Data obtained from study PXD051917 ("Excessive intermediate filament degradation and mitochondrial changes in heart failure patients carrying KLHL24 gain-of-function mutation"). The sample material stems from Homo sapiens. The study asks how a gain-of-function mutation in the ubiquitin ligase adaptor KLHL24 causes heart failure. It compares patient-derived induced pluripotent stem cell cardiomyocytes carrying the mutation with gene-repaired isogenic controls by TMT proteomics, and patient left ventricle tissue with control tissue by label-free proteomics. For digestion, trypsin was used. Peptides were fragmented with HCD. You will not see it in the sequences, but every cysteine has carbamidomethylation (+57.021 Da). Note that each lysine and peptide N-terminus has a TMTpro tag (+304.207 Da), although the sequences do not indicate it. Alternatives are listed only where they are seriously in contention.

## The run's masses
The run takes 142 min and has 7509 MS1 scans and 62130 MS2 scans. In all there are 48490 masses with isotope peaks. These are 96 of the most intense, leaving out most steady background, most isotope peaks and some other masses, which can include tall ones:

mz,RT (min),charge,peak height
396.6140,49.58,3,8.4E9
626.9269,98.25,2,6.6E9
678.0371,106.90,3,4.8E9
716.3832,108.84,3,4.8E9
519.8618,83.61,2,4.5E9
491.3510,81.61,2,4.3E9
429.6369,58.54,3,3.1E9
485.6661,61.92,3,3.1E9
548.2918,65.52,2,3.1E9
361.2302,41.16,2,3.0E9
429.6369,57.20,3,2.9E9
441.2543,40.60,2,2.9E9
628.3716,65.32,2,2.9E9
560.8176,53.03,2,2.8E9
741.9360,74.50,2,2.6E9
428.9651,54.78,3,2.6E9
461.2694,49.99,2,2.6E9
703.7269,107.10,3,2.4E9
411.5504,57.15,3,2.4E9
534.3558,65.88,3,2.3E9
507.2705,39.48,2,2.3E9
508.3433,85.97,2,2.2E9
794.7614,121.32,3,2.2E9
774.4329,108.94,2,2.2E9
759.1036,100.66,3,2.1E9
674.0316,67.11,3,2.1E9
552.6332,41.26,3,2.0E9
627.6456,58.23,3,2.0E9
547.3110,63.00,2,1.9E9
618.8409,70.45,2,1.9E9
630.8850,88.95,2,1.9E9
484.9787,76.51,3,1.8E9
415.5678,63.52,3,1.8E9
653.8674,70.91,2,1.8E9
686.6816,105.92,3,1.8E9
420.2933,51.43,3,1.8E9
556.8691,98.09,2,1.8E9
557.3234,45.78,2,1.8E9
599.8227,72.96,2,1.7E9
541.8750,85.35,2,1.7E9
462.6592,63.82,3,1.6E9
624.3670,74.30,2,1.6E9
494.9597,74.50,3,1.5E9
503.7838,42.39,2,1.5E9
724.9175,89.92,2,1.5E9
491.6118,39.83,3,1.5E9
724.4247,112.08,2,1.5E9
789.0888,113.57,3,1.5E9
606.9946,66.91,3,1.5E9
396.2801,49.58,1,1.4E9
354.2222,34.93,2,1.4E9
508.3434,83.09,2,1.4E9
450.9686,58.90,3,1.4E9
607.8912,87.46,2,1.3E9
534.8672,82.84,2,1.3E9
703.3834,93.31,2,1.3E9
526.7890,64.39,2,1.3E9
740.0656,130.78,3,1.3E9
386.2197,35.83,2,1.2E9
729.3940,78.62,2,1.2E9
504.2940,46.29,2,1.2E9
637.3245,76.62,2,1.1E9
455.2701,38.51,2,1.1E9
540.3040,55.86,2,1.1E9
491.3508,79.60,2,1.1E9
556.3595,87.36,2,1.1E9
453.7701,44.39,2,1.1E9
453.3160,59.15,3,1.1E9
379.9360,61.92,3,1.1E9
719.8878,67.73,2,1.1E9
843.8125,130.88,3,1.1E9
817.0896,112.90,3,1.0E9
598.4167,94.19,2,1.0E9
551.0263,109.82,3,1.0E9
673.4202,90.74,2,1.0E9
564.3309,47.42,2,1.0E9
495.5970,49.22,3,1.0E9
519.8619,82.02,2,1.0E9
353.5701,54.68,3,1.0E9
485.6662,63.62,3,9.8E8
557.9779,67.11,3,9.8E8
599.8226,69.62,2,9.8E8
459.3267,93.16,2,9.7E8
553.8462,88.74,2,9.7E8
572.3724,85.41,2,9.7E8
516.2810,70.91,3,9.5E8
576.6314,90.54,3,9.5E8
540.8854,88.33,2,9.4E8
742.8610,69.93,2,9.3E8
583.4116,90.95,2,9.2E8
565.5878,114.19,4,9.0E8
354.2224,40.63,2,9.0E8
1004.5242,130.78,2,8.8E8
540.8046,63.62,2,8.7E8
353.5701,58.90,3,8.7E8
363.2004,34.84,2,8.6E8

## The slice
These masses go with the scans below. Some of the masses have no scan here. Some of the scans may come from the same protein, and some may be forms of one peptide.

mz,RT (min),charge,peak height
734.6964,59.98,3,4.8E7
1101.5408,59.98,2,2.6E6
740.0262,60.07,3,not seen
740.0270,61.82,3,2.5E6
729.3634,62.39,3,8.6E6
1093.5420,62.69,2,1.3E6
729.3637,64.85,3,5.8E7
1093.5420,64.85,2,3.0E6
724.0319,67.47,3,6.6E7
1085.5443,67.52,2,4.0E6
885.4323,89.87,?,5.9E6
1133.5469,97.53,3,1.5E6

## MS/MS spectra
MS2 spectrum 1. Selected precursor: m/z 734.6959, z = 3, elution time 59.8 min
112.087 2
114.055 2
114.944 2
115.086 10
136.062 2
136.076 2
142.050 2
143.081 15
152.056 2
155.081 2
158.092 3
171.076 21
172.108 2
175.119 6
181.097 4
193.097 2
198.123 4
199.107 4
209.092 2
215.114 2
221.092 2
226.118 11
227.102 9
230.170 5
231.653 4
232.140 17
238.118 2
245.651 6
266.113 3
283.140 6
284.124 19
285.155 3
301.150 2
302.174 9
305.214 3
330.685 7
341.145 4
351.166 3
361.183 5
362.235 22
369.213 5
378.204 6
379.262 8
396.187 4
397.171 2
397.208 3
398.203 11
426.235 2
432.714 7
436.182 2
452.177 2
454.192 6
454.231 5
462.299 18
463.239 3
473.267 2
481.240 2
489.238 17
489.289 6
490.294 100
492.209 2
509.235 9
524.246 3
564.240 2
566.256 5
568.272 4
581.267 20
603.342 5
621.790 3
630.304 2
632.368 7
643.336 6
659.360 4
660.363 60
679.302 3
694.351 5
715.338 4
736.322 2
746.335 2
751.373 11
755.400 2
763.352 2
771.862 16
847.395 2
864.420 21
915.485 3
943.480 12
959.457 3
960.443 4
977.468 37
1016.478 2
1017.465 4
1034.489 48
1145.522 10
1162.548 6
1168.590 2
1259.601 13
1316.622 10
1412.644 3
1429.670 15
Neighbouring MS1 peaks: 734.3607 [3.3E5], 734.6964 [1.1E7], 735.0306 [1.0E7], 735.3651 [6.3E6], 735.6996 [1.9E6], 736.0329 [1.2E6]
What each peak is: 112.09: imm R-17; 136.08: imm Y; 143.08: int(P[Oxidation]G-28); 155.08: int(GP); 158.09: y1-17; 171.08: int(P[Oxidation]G); 175.12: y1; 181.10: y3(2+); 193.10: int(GY-28); 198.12: int(PQ-28); 199.11: int(P[Oxidation]P[Oxidation]-28); 215.11: y2-17; 221.09: int(GY); 226.12: int(PQ); 227.10: int(P[Oxidation]P[Oxidation]); 232.14: y2; 283.14: int(GPQ); 284.12: int(P[Oxidation]GP[Oxidation]); 305.21: tag ion; 341.15: int(GP[Oxidation]P[Oxidation]G); 361.18: y3; 362.24: b1; 396.19: int(P[Oxidation]GPQ); 397.17: int(P[Oxidation]GP[Oxidation]P[Oxidation]); 397.21: int(P[Oxidation]P[Oxidation]GI); 432.71: y8(2+); 454.19: int(P[Oxidation]GP[Oxidation]P[Oxidation]G); 454.23: int(P[Oxidation]P[Oxidation]GIG); 462.30: a2; 473.27: b2-17; 489.24: y9(2+); 490.29: b2; 509.24: y10-17(2+); 524.25: y4; 564.24: y5-17; 566.26: int(P[Oxidation]P[Oxidation]GPQG); 581.27: y5; 603.34: b3; 621.79: y12-17(2+); 630.30: y12(2+); 632.37: a4; 643.34: b4-17; 660.36: b4; 694.35: y6; 715.34: y14(2+); 751.37: y7; 755.40: b5-18; 763.35: y15-17(2+); 771.86: y15(2+); 847.40: y8-17; 864.42: y8; 915.49: a7; 943.48: b7; 959.46: y9-18; 960.44: y9-17; 977.47: y9; 1016.48: y10-18; 1017.47: y10-17; 1034.49: y10; 1145.52: y11-17; 1162.55: y11; 1168.59: b9; 1259.60: y12; 1316.62: y13; 1412.64: y14-17; 1429.67: y14
Call: GQP[Oxidation]GP[Oxidation]P[Oxidation]GPQGP[Oxidation]P[Oxidation]GIGYEGR
How sure: good
Runners-up: n/a
From: Collagen alpha-1(XVIII) chain (COL18A1, P39060)

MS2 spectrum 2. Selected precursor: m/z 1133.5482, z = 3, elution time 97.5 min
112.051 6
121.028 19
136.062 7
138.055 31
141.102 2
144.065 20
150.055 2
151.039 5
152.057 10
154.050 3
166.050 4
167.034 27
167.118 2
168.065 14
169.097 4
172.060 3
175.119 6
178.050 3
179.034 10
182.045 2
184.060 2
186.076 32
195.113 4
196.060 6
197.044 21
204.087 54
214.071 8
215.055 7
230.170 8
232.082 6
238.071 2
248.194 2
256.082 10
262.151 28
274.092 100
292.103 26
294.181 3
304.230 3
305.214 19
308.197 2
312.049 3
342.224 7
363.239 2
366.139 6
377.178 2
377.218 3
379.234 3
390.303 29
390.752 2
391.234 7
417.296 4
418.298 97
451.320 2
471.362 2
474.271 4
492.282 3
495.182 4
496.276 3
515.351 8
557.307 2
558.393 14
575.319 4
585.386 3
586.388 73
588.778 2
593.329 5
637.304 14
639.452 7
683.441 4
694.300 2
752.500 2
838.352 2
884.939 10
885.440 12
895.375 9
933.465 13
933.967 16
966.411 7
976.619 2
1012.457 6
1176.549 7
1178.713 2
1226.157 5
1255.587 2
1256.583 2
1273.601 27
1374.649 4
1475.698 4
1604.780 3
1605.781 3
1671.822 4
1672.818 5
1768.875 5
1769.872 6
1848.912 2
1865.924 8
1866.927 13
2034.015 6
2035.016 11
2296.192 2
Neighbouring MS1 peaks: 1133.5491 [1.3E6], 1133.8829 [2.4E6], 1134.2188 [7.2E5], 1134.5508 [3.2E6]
What each peak is: 138.06: ox HexNAc fragment; 141.10: int(PA-28); 144.07: ox HexNAc fragment; 167.12: int(PP-28); 168.07: ox HexNAc-2H2O; 169.10: int(PA); 175.12: y1; 186.08: ox HexNAc-H2O; 195.11: int(PP); 204.09: ox HexNAc; 262.15: y2; 274.09: ox NeuAc-H2O; 292.10: ox NeuAc; 294.18: int(PPV); 305.21: tag ion; 308.20: int(PPL); 366.14: ox HexHexNAc; 377.18: y3; 379.23: int(PPLA); 390.30: a1; 391.23: int(PPPV); 418.30: b1; 492.28: int(PPPVT); 496.28: int(PPVTT); 515.35: b2; 558.39: a3; 586.39: b3; 588.78: y12(2+); 593.33: int(PPPVTT); 637.30: y13(2+); 683.44: b4; 694.30: y6; 838.35: y8; 884.94: y18(2+); 885.44: y18(2+) isotope; 895.38: y9; 933.47: y19(2+); 933.97: y19(2+) isotope; 966.41: y10; 976.62: b7; 1176.55: y12; 1178.71: b9; 1226.16: Y0(2+); 1255.59: y13-18; 1256.58: y13-17; 1273.60: y13; 1374.65: y14; 1475.70: y15; 1671.82: y17; 1672.82: y17 isotope; 1768.88: y18; 1769.87: y18 isotope; 1848.91: y19-17; 1865.92: y19; 1866.93: y19 isotope; 2034.02: y21; 2035.02: y21 isotope
Call: LPAPPPVTTPPLAGGSSTEDSR plus O-linked sugar of composition HexNAc1Hex1NeuAc2 (+947.323 Da), site not determined
How sure: good
Runners-up: n/a
From: Collagen alpha-1(XVIII) chain (COL18A1, P39060)

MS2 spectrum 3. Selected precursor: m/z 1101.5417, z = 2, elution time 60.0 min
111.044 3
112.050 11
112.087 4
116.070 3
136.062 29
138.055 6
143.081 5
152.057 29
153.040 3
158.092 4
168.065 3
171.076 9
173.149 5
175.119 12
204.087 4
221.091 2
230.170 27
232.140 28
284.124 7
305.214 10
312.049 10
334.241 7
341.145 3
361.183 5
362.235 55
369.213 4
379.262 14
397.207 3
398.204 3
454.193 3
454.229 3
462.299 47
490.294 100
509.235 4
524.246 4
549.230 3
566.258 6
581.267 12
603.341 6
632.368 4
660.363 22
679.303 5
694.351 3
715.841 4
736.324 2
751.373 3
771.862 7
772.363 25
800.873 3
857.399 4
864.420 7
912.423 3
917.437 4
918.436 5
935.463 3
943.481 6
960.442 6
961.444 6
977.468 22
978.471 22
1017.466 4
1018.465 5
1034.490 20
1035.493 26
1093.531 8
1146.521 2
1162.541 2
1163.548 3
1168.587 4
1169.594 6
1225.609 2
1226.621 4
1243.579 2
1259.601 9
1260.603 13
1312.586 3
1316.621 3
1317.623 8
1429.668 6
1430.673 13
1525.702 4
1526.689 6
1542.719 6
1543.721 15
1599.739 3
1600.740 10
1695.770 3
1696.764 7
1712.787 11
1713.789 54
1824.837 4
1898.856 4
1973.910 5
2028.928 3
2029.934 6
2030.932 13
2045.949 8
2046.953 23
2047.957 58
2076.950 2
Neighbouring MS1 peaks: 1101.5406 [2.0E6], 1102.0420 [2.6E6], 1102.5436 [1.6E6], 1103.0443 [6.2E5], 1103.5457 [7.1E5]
The same neutral mass as scan 1, in a different charge state and at about the same time. The peaks in common include scan 1's y8, y9, y10, y11, y12, y13, y14 and y15(2+).
What each peak is: 112.09: imm R-17; 143.08: int(P[Oxidation]G-28); 158.09: y1-17; 171.08: int(P[Oxidation]G); 175.12: y1; 221.09: int(GY); 232.14: y2; 284.12: int(P[Oxidation]GP[Oxidation]); 305.21: tag ion; 334.24: a1; 341.15: int(GP[Oxidation]P[Oxidation]G); 361.18: y3; 362.24: b1; 397.21: int(P[Oxidation]P[Oxidation]GI); 454.19: int(P[Oxidation]GP[Oxidation]P[Oxidation]G); 454.23: int(P[Oxidation]P[Oxidation]GIG); 462.30: a2; 490.29: b2; 509.24: y10-17(2+); 524.25: y4; 566.26: int(P[Oxidation]P[Oxidation]GPQG); 581.27: y5; 603.34: b3; 632.37: a4; 660.36: b4; 694.35: y6; 751.37: y7; 771.86: y15(2+); 864.42: y8; 943.48: b7; 960.44: y9-17; 961.44: y9-17 isotope; 977.47: y9; 978.47: y9 isotope; 1017.47: y10-17; 1018.47: y10-17 isotope; 1034.49: y10; 1035.49: y10 isotope; 1162.54: y11; 1163.55: y11 isotope; 1168.59: b9; 1225.61: b10; 1259.60: y12; 1260.60: y12 isotope; 1316.62: y13; 1429.67: y14; 1525.70: y15-17; 1542.72: y15; 1599.74: y16; 1695.77: y17-17; 1712.79: y17
Call: GQP[Oxidation]GP[Oxidation]P[Oxidation]GPQGP[Oxidation]P[Oxidation]GIGYEGR
How sure: good
Runners-up: n/a
From: Collagen alpha-1(XVIII) chain (COL18A1, P39060)

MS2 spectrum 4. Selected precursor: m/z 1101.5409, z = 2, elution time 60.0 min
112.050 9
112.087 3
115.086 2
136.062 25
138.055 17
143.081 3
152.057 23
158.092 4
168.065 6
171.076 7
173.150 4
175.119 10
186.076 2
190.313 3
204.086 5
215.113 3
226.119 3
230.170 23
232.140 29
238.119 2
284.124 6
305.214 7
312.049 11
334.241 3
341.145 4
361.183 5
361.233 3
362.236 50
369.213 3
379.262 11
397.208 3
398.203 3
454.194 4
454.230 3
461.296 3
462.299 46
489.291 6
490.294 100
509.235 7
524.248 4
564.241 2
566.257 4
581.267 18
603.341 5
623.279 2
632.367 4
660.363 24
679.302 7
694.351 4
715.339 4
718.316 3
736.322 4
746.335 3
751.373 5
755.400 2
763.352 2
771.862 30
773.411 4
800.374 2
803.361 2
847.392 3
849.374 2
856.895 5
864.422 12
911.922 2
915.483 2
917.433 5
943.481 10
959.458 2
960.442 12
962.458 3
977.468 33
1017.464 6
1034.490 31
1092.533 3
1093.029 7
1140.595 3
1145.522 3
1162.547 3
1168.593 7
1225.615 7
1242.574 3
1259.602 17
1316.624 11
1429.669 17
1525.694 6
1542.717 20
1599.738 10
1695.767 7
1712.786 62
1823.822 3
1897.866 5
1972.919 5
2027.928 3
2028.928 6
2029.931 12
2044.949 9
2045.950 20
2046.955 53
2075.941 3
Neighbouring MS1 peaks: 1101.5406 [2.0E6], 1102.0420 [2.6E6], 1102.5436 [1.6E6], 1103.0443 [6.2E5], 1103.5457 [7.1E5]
Same neutral mass as scan 1, in a different charge state and at about the same time. Recurring here: that scan's y9, y10, y11, y12, y13, y14, y14(2+) and y15(2+).
What each peak is: 112.09: imm R-17; 143.08: int(P[Oxidation]G-28); 158.09: y1-17; 171.08: int(P[Oxidation]G); 175.12: y1; 215.11: y2-17; 226.12: int(PQ); 232.14: y2; 284.12: int(P[Oxidation]GP[Oxidation]); 305.21: tag ion; 334.24: a1; 341.15: int(GP[Oxidation]P[Oxidation]G); 361.18: y3; 362.24: b1; 397.21: int(P[Oxidation]P[Oxidation]GI); 454.19: int(P[Oxidation]GP[Oxidation]P[Oxidation]G); 454.23: int(P[Oxidation]P[Oxidation]GIG); 462.30: a2; 490.29: b2; 509.24: y10-17(2+); 524.25: y4; 564.24: y5-17; 566.26: int(P[Oxidation]P[Oxidation]GPQG); 581.27: y5; 603.34: b3; 632.37: a4; 660.36: b4; 694.35: y6; 715.34: y14(2+); 751.37: y7; 755.40: b5-18; 763.35: y15-17(2+); 771.86: y15(2+); 773.41: b5; 800.37: y16(2+); 847.39: y8-17; 856.90: y17(2+); 864.42: y8; 911.92: y18-18(2+); 915.48: a7; 943.48: b7; 959.46: y9-18; 960.44: y9-17; 977.47: y9; 1017.46: y10-17; 1034.49: y10; 1092.53: parent-18(2+); 1093.03: parent-17(2+); 1140.60: a9; 1145.52: y11-17; 1162.55: y11; 1168.59: b9; 1225.62: b10; 1242.57: y12-17; 1259.60: y12; 1316.62: y13; 1429.67: y14; 1525.69: y15-17; 1542.72: y15; 1599.74: y16; 1695.77: y17-17; 1712.79: y17; 1823.82: y18-17
Call: GQP[Oxidation]GP[Oxidation]P[Oxidation]GPQGP[Oxidation]P[Oxidation]GIGYEGR
How sure: good
Runners-up: n/a
From: Collagen alpha-1(XVIII) chain (COL18A1, P39060)

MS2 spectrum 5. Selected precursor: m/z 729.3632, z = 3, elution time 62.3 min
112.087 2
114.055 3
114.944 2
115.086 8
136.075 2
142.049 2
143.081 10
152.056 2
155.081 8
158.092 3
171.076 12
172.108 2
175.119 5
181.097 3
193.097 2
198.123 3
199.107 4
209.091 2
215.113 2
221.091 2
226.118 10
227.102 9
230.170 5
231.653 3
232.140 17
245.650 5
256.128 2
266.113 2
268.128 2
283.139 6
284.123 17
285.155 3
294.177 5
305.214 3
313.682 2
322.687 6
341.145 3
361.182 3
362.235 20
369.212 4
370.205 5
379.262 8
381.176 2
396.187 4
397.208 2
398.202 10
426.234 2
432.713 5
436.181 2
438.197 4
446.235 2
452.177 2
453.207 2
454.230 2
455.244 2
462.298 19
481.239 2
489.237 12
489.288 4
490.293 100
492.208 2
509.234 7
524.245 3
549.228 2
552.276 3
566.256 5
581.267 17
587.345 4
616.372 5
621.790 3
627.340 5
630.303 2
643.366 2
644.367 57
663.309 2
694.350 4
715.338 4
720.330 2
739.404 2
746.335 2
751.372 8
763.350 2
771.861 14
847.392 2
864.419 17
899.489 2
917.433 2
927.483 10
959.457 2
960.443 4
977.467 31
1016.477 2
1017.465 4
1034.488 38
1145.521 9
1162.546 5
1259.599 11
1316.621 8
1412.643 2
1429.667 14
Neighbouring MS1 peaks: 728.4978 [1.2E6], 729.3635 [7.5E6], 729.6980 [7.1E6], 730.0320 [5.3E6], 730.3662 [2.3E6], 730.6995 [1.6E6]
Against scan 1, the neutral mass is about 16.00 Da lighter. Recurring here: scan 1's y10, y11, y12, y12(2+), y13, y14, y14(2+) and y15(2+). Shifted by that mass: that scan's b3 to 587.35, b4 to 644.37, b7 to 927.48.
What each peak is: 112.09: imm R-17; 136.08: imm Y; 143.08: int(GP[Oxidation]-28); 155.08: int(PG); 158.09: y1-17; 171.08: int(GP[Oxidation]); 175.12: y1; 181.10: y3(2+); 193.10: int(GY-28); 198.12: int(QP-28); 199.11: int(P[Oxidation]P[Oxidation]-28); 215.11: y2-17; 221.09: int(GY); 226.12: int(QP); 227.10: int(P[Oxidation]P[Oxidation]); 232.14: y2; 268.13: int(PGP[Oxidation]); 283.14: int(QPG); 284.12: int(GP[Oxidation]P[Oxidation]); 305.21: tag ion; 341.15: int(GP[Oxidation]P[Oxidation]G); 361.18: y3; 362.24: b1; 381.18: int(PGP[Oxidation]P[Oxidation]); 396.19: int(QPGP[Oxidation]); 397.21: int(P[Oxidation]P[Oxidation]GI); 432.71: y8(2+); 438.20: int(PGP[Oxidation]P[Oxidation]G); 453.21: int(P[Oxidation]GPQG); 454.23: int(P[Oxidation]P[Oxidation]GIG); 462.30: a2; 489.24: y9(2+); 490.29: b2; 509.23: y10-17(2+); 524.25: y4; 566.26: int(P[Oxidation]P[Oxidation]GPQG); 581.27: y5; 587.35: b3; 616.37: a4; 621.79: y12-17(2+); 627.34: b4-17; 630.30: y12(2+); 644.37: b4; 694.35: y6; 715.34: y14(2+); 739.40: b5-18; 751.37: y7; 763.35: y15-17(2+); 771.86: y15(2+); 847.39: y8-17; 864.42: y8; 899.49: a7; 927.48: b7; 959.46: y9-18; 960.44: y9-17; 977.47: y9; 1016.48: y10-18; 1017.47: y10-17; 1034.49: y10; 1145.52: y11-17; 1162.55: y11; 1259.60: y12; 1316.62: y13; 1412.64: y14-17; 1429.67: y14
Call: GQPGP[Oxidation]P[Oxidation]GPQGP[Oxidation]P[Oxidation]GIGYEGR
How sure: good
Runners-up: n/a
From: Collagen alpha-1(XVIII) chain (COL18A1, P39060)

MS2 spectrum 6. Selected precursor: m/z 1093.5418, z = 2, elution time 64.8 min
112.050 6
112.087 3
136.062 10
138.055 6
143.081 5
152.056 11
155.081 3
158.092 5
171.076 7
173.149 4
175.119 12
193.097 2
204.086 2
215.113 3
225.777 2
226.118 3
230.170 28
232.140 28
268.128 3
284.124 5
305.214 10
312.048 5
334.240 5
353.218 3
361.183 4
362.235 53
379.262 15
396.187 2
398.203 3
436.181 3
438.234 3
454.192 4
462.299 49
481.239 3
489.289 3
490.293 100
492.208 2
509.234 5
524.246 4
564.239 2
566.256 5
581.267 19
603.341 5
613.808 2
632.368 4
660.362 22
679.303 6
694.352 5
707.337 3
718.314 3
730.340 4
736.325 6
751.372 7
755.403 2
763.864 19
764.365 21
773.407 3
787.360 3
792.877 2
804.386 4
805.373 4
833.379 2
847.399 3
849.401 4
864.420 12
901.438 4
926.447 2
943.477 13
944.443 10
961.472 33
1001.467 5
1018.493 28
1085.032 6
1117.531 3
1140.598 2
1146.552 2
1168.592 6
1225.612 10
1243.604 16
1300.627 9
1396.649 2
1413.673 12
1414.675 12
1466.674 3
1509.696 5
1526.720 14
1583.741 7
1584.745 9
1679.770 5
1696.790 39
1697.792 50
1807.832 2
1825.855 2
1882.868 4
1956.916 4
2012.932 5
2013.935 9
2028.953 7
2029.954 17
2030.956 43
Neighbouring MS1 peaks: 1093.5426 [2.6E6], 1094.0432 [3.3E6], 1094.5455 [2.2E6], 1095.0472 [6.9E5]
Same neutral mass as scan 5, at another charge, but 3 min later. A modification may sit on another residue here, which would move the fragments between the two sites. Recurring here: scan 5's y1, y2, y3, y4, y5, y6, y7 and y8.
What each peak is: 112.09: imm R-17; 143.08: int(P[Oxidation]G-28); 155.08: int(GP); 158.09: y1-17; 171.08: int(P[Oxidation]G); 175.12: y1; 215.11: y2-17; 226.12: int(PQ); 232.14: y2; 268.13: int(P[Oxidation]GP); 284.12: int(P[Oxidation]GP[Oxidation]); 305.21: tag ion; 334.24: a1; 361.18: y3; 362.24: b1; 396.19: int(P[Oxidation]GPQ); 438.23: int(PP[Oxidation]GIG); 454.19: int(P[Oxidation]GP[Oxidation]P[Oxidation]G); 462.30: a2; 481.24: y9(2+); 490.29: b2; 509.23: int(P[Oxidation]P[Oxidation]GPQ); 524.25: y4; 564.24: y5-17; 566.26: int(P[Oxidation]P[Oxidation]GPQG); 581.27: y5; 603.34: b3; 632.37: a4; 660.36: b4; 694.35: y6; 707.34: y14(2+); 751.37: y7; 755.40: b5-18; 763.86: y15(2+); 764.37: y15(2+) isotope; 773.41: b5; 847.40: y8-17; 864.42: y8; 926.45: b7-17; 943.48: b7; 944.44: y9-17; 961.47: y9; 1001.47: y10-17; 1018.49: y10; 1085.03: parent-17(2+); 1140.60: a9; 1146.55: y11; 1168.59: b9; 1225.61: b10; 1243.60: y12; 1300.63: y13; 1396.65: y14-17; 1413.67: y14; 1414.68: y14 isotope; 1509.70: y15-17; 1526.72: y15; 1583.74: y16; 1584.75: y16 isotope; 1679.77: y17-17; 1696.79: y17; 1697.79: y17 isotope; 1807.83: y18-17
Call: GQP[Oxidation]GP[Oxidation]P[Oxidation]GPQGPP[Oxidation]GIGYEGR
How sure: good
Runners-up: n/a
From: Collagen alpha-1(XVIII) chain (COL18A1, P39060)

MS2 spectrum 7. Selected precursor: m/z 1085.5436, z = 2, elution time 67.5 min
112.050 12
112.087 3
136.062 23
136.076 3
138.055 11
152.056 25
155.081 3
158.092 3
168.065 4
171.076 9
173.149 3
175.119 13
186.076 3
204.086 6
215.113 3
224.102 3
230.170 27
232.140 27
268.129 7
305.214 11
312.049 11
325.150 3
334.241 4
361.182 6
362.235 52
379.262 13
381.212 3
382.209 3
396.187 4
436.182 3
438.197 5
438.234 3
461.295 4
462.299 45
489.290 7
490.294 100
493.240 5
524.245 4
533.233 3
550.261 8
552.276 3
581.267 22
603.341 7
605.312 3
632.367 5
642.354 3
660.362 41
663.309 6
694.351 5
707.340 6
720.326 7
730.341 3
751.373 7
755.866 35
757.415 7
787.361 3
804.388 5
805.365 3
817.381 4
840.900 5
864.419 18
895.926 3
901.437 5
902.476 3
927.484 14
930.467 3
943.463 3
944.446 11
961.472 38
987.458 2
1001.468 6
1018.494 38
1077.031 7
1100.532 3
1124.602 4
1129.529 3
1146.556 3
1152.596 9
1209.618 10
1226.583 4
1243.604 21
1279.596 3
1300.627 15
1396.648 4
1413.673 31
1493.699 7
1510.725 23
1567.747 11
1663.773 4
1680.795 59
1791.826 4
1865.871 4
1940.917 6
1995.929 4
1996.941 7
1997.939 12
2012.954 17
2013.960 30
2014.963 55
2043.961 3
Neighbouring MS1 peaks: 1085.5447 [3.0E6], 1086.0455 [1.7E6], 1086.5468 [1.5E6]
Relative to scan 5, this peptide measures about 16.00 Da lighter. The peaks in common include scan 5's y1, y2, y3, y4, y5, y6, y7 and y8. Shifted by that mass: scan 5's y9 to 961.47, y10 to 1018.49, y11 to 1146.56, y12 to 1243.60, y13 to 1300.63.
What each peak is: 112.09: imm R-17; 136.08: imm Y; 155.08: int(GP); 158.09: y1-17; 171.08: int(P[Oxidation]G); 175.12: y1; 215.11: y2-17; 232.14: y2; 268.13: int(P[Oxidation]GP); 305.21: tag ion; 325.15: int(GPP[Oxidation]G); 334.24: a1; 361.18: y3; 362.24: b1; 381.21: int(PP[Oxidation]GI); 396.19: int(QP[Oxidation]GP); 438.20: int(P[Oxidation]GPP[Oxidation]G); 438.23: int(PP[Oxidation]GIG); 462.30: a2; 490.29: b2; 493.24: int(PP[Oxidation]GPQ); 524.25: y4; 550.26: int(PP[Oxidation]GPQG); 581.27: y5; 603.34: b3; 632.37: a4; 642.35: b4-18; 660.36: b4; 694.35: y6; 707.34: y14(2+); 751.37: y7; 755.87: y15(2+); 757.42: b5; 840.90: y17(2+); 864.42: y8; 895.93: y18-18(2+); 927.48: b7; 943.46: y9-18; 944.45: y9-17; 961.47: y9; 1001.47: y10-17; 1018.49: y10; 1077.03: parent-17(2+); 1124.60: a9; 1129.53: y11-17; 1146.56: y11; 1152.60: b9; 1209.62: b10; 1226.58: y12-17; 1243.60: y12; 1300.63: y13; 1396.65: y14-17; 1413.67: y14; 1493.70: y15-17; 1510.73: y15; 1567.75: y16; 1663.77: y17-17; 1680.80: y17; 1791.83: y18-17
Call: GQP[Oxidation]GPP[Oxidation]GPQGPP[Oxidation]GIGYEGR
How sure: good
Runners-up: n/a
From: Collagen alpha-1(XVIII) chain (COL18A1, P39060)

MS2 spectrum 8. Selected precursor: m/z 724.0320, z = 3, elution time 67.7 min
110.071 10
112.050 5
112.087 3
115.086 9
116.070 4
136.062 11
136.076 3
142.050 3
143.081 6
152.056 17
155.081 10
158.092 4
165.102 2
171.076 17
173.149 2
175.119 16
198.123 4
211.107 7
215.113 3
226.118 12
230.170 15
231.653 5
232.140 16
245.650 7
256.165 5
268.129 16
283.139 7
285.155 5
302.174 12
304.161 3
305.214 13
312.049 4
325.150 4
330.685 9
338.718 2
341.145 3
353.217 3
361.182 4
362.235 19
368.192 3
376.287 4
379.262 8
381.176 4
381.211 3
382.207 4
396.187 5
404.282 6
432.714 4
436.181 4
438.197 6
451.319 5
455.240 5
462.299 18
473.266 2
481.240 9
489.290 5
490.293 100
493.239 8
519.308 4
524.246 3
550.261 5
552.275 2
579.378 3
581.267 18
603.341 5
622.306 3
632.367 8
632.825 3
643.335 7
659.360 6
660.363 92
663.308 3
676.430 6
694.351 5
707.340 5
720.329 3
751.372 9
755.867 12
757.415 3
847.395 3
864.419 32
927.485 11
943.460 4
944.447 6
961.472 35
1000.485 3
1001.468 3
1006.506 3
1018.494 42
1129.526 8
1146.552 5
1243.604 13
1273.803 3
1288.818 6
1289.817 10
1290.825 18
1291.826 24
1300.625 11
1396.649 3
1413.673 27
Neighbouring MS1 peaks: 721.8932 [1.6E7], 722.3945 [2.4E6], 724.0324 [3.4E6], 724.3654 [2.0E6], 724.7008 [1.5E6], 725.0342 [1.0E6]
The same neutral mass as scan 7, at another charge and at about the same time. Recurring here: that scan's y9, y10, y11, y12, y13, y14, y14(2+) and y15(2+).
What each peak is: 112.09: imm R-17; 136.08: imm Y; 143.08: int(P[Oxidation]G-28); 155.08: int(GP); 158.09: y1-17; 171.08: int(P[Oxidation]G); 175.12: y1; 198.12: int(PQ-28); 211.11: int(PP[Oxidation]); 215.11: y2-17; 226.12: int(PQ); 232.14: y2; 268.13: int(P[Oxidation]GP); 283.14: int(GPQ); 305.21: tag ion; 325.15: int(GPP[Oxidation]G); 361.18: y3; 362.24: b1; 381.18: int(P[Oxidation]GPP[Oxidation]); 381.21: int(PP[Oxidation]GI); 396.19: int(QP[Oxidation]GP); 432.71: y8(2+); 438.20: int(P[Oxidation]GPP[Oxidation]G); 462.30: a2; 473.27: b2-17; 481.24: y9(2+); 490.29: b2; 493.24: int(PP[Oxidation]GPQ); 524.25: y4; 550.26: int(PP[Oxidation]GPQG); 581.27: y5; 603.34: b3; 622.31: y12(2+); 632.37: a4; 643.34: b4-17; 660.36: b4; 694.35: y6; 707.34: y14(2+); 751.37: y7; 755.87: y15(2+); 757.42: b5; 847.40: y8-17; 864.42: y8; 927.49: b7; 943.46: y9-18; 944.45: y9-17; 961.47: y9; 1000.49: y10-18; 1001.47: y10-17; 1018.49: y10; 1129.53: y11-17; 1146.55: y11; 1243.60: y12; 1300.63: y13; 1396.65: y14-17; 1413.67: y14
Call: GQP[Oxidation]GPP[Oxidation]GPQGPP[Oxidation]GIGYEGR
How sure: good
Runners-up: n/a
From: Collagen alpha-1(XVIII) chain (COL18A1, P39060)

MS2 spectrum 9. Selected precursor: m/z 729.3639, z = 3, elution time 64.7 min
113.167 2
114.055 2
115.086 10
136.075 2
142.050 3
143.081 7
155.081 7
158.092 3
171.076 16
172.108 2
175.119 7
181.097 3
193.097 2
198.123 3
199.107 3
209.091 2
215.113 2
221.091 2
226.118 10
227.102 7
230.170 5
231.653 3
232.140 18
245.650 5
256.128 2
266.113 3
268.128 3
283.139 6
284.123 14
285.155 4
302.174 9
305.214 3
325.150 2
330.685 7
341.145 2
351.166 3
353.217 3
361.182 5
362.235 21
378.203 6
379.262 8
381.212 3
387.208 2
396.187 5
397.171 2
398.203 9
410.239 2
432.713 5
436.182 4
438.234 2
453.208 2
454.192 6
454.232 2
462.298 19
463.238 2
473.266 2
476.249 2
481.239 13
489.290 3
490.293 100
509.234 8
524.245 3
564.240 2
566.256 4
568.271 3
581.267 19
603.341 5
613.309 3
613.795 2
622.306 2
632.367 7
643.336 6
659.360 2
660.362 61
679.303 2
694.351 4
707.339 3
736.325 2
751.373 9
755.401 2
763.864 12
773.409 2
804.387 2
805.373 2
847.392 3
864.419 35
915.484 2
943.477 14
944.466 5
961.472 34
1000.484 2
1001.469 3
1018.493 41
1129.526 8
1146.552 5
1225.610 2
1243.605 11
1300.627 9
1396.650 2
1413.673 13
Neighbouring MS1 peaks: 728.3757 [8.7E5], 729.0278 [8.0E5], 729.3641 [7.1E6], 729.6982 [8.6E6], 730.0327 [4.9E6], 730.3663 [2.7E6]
The same neutral mass as scan 6, in a different charge state and at about the same time. Recurring here: that scan's y9(2+), y10, y11, y12, y13, y14, y14(2+) and y15(2+).
What each peak is: 136.08: imm Y; 143.08: int(P[Oxidation]G-28); 155.08: int(GP); 158.09: y1-17; 171.08: int(P[Oxidation]G); 175.12: y1; 181.10: y3(2+); 193.10: int(GY-28); 198.12: int(PQ-28); 199.11: int(P[Oxidation]P[Oxidation]-28); 215.11: y2-17; 221.09: int(GY); 226.12: int(PQ); 227.10: int(P[Oxidation]P[Oxidation]); 232.14: y2; 268.13: int(P[Oxidation]GP); 283.14: int(GPQ); 284.12: int(P[Oxidation]GP[Oxidation]); 305.21: tag ion; 325.15: int(GPP[Oxidation]G); 341.15: int(GP[Oxidation]P[Oxidation]G); 361.18: y3; 362.24: b1; 381.21: int(PP[Oxidation]GI); 396.19: int(P[Oxidation]GPQ); 397.17: int(P[Oxidation]GP[Oxidation]P[Oxidation]); 432.71: y8(2+); 438.23: int(PP[Oxidation]GIG); 453.21: int(P[Oxidation]GPQG); 454.19: int(P[Oxidation]GP[Oxidation]P[Oxidation]G); 462.30: a2; 473.27: b2-17; 481.24: y9(2+); 490.29: b2; 509.23: int(P[Oxidation]P[Oxidation]GPQ); 524.25: y4; 564.24: y5-17; 566.26: int(P[Oxidation]P[Oxidation]GPQG); 581.27: y5; 603.34: b3; 613.80: y12-17(2+); 622.31: y12(2+); 632.37: a4; 643.34: b4-17; 660.36: b4; 694.35: y6; 707.34: y14(2+); 751.37: y7; 755.40: b5-18; 763.86: y15(2+); 773.41: b5; 847.39: y8-17; 864.42: y8; 915.48: a7; 943.48: b7; 961.47: y9; 1000.48: y10-18; 1001.47: y10-17; 1018.49: y10; 1129.53: y11-17; 1146.55: y11; 1225.61: b10; 1243.61: y12; 1300.63: y13; 1396.65: y14-17; 1413.67: y14
Call: GQP[Oxidation]GP[Oxidation]P[Oxidation]GPQGPP[Oxidation]GIGYEGR
How sure: good
Runners-up: n/a
From: Collagen alpha-1(XVIII) chain (COL18A1, P39060)

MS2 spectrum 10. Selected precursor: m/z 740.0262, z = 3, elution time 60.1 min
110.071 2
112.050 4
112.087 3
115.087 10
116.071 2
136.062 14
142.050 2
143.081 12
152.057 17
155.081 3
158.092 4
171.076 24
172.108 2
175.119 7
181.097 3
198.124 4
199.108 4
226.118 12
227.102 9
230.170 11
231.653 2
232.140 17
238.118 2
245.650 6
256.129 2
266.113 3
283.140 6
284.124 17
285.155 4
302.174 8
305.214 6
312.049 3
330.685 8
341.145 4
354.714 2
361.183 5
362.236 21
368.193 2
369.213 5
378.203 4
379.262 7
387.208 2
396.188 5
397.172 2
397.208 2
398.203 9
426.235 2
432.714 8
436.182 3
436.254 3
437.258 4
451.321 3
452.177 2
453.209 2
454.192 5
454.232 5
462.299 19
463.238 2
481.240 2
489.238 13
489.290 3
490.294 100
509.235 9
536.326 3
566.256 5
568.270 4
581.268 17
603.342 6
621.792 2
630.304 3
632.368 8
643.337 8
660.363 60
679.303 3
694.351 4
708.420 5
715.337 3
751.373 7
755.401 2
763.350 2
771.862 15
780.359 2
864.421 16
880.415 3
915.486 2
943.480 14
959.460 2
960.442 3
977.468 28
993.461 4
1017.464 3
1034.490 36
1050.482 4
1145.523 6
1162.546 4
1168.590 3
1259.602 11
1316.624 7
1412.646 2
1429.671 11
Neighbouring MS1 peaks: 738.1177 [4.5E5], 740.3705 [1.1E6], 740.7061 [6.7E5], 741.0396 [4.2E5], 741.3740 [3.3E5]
Against scan 3, this peptide measures about 15.99 Da heavier. Recurring here: scan 3's y3, y5, y6, y7, y8, y9, y10 and y11.
What each peak is: 112.09: imm R-17; 143.08: int(P[Oxidation]G-28); 158.09: y1-17; 171.08: int(P[Oxidation]G); 175.12: y1; 181.10: y3(2+); 199.11: int(P[Oxidation]P[Oxidation]-28); 227.10: int(P[Oxidation]P[Oxidation]); 232.14: y2; 284.12: int(P[Oxidation]GP[Oxidation]); 305.21: tag ion; 341.15: int(GP[Oxidation]P[Oxidation]G); 361.18: y3; 362.24: b1; 397.17: int(P[Oxidation]GP[Oxidation]P[Oxidation]); 397.21: int(P[Oxidation]P[Oxidation]GI); 432.71: y8(2+); 454.19: int(P[Oxidation]GP[Oxidation]P[Oxidation]G); 454.23: int(P[Oxidation]P[Oxidation]GIG); 462.30: a2; 489.24: y9(2+); 490.29: b2; 509.24: y10-17(2+); 581.27: y5; 603.34: b3; 632.37: a4; 643.34: b4-17; 660.36: b4; 694.35: y6; 751.37: y7; 755.40: b5-18; 864.42: y8; 915.49: a7; 943.48: b7; 959.46: y9-18; 960.44: y9-17; 977.47: y9; 1017.46: y10-17; 1034.49: y10; 1145.52: y11-17; 1162.55: y11
Call: GQP[Oxidation]GP[Oxidation]P[Oxidation]GP[Oxidation]QGP[Oxidation]P[Oxidation]GIGYEGR
How sure: fair
Runners-up: n/a
From: Collagen alpha-1(XVIII) chain (COL18A1, P39060), if the peptide is right

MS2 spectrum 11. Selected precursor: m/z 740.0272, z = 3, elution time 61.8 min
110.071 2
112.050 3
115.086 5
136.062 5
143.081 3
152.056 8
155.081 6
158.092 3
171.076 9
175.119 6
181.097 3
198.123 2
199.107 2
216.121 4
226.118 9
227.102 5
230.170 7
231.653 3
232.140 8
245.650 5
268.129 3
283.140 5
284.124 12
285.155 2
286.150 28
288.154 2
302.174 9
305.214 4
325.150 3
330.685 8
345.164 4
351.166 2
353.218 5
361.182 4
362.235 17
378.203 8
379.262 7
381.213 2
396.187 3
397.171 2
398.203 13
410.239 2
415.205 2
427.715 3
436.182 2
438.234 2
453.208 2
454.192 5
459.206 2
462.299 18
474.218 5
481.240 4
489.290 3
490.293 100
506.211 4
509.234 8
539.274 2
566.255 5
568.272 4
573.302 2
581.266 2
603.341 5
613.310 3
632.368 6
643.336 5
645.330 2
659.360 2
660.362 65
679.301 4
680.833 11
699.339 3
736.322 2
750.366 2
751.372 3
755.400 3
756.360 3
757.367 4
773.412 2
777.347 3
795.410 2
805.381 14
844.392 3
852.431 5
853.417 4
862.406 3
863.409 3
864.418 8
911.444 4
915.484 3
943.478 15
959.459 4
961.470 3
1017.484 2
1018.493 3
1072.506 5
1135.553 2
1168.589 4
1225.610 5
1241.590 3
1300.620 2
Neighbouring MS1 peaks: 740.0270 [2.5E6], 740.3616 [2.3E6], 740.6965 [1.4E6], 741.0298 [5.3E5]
What each peak is: no ion series assigned
Call: no peptide assigned

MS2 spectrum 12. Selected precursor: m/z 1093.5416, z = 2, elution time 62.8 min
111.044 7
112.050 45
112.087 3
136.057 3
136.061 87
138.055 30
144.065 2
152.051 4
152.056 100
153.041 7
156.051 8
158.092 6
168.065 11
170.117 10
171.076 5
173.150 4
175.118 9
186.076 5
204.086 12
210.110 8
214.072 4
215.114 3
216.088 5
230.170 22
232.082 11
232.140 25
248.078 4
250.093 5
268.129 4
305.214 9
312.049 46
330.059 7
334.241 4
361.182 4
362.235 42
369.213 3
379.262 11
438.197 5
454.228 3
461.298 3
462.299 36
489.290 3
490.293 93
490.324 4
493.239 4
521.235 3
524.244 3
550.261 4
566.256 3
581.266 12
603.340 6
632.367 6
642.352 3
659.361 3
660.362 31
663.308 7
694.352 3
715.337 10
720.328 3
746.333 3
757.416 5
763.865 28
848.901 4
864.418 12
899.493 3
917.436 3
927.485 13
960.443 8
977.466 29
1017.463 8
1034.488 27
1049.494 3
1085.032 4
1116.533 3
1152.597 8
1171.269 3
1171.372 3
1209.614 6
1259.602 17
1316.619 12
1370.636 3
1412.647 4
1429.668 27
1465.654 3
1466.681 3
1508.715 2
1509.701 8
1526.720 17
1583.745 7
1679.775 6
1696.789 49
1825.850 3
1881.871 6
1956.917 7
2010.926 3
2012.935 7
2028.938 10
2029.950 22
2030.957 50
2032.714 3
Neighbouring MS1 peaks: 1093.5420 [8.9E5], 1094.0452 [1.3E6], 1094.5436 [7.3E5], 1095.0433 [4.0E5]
Same precursor as scan 6, but 2 min earlier. A modification may sit on another residue here, which would move the fragments between the two sites. Shared peaks include scan 6's y4, y5, y6, y8, y15, y15(2+), y16 and y17.
What each peak is: 112.09: imm R-17; 158.09: y1-17; 171.08: int(P[Oxidation]G); 175.12: y1; 215.11: y2-17; 232.14: y2; 268.13: int(P[Oxidation]GP); 305.21: tag ion; 334.24: a1; 361.18: y3; 362.24: b1; 438.20: int(P[Oxidation]GPP[Oxidation]G); 454.23: int(P[Oxidation]P[Oxidation]GIG); 462.30: a2; 490.29: b2; 493.24: int(PP[Oxidation]GPQ); 524.24: y4; 550.26: int(PP[Oxidation]GPQG); 566.26: int(P[Oxidation]GPQGP[Oxidation]); 581.27: y5; 603.34: b3; 632.37: a4; 642.35: b4-18; 660.36: b4; 694.35: y6; 715.34: y14(2+); 757.42: b5; 763.87: y15(2+); 848.90: y17(2+); 864.42: y8; 899.49: a7; 927.49: b7; 960.44: y9-17; 977.47: y9; 1017.46: y10-17; 1034.49: y10; 1085.03: parent-17(2+); 1152.60: b9; 1209.61: b10; 1259.60: y12; 1316.62: y13; 1412.65: y14-17; 1429.67: y14; 1508.72: y15-18; 1509.70: y15-17; 1526.72: y15; 1583.75: y16; 1679.78: y17-17; 1696.79: y17
Call: GQP[Oxidation]GPP[Oxidation]GPQGP[Oxidation]P[Oxidation]GIGYEGR
How sure: fair
Runners-up: n/a
From: Collagen alpha-1(XVIII) chain (COL18A1, P39060), if the peptide is right

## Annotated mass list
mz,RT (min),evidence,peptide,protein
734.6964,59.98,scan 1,GQP[Oxidation]GP[Oxidation]P[Oxidation]GPQGP[Oxidation]P[Oxidation]GIGYEGR,COL18A1
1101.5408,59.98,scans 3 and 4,GQP[Oxidation]GP[Oxidation]P[Oxidation]GPQGP[Oxidation]P[Oxidation]GIGYEGR,COL18A1
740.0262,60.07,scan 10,GQP[Oxidation]GP[Oxidation]P[Oxidation]GP[Oxidation]QGP[Oxidation]P[Oxidation]GIGYEGR (uncertain),"COL18A1, if the peptide is right"
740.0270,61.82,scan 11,unknown,-
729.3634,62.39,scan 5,GQPGP[Oxidation]P[Oxidation]GPQGP[Oxidation]P[Oxidation]GIGYEGR,COL18A1
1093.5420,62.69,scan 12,GQP[Oxidation]GPP[Oxidation]GPQGP[Oxidation]P[Oxidation]GIGYEGR (uncertain),"COL18A1, if the peptide is right"
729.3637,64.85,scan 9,GQP[Oxidation]GP[Oxidation]P[Oxidation]GPQGPP[Oxidation]GIGYEGR,COL18A1
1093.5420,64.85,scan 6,GQP[Oxidation]GP[Oxidation]P[Oxidation]GPQGPP[Oxidation]GIGYEGR,COL18A1
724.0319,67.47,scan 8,GQP[Oxidation]GPP[Oxidation]GPQGPP[Oxidation]GIGYEGR,COL18A1
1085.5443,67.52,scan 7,GQP[Oxidation]GPP[Oxidation]GPQGPP[Oxidation]GIGYEGR,COL18A1
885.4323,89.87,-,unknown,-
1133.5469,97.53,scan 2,LPAPPPVTTPPLAGGSSTEDSR + O-linked sugar of composition HexNAc1Hex1NeuAc2 (+947.323 Da) (site open),COL18A1

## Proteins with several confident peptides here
- Scans 1, 2, 3, 4, 5, 6, 7, 8 and 9: 2 peptides of Collagen alpha-1(XVIII) chain (COL18A1, P39060). These scans cover residues 689-710 and 1380-1398 of its 1754 residues. Scans 10 and 12 may belong here too.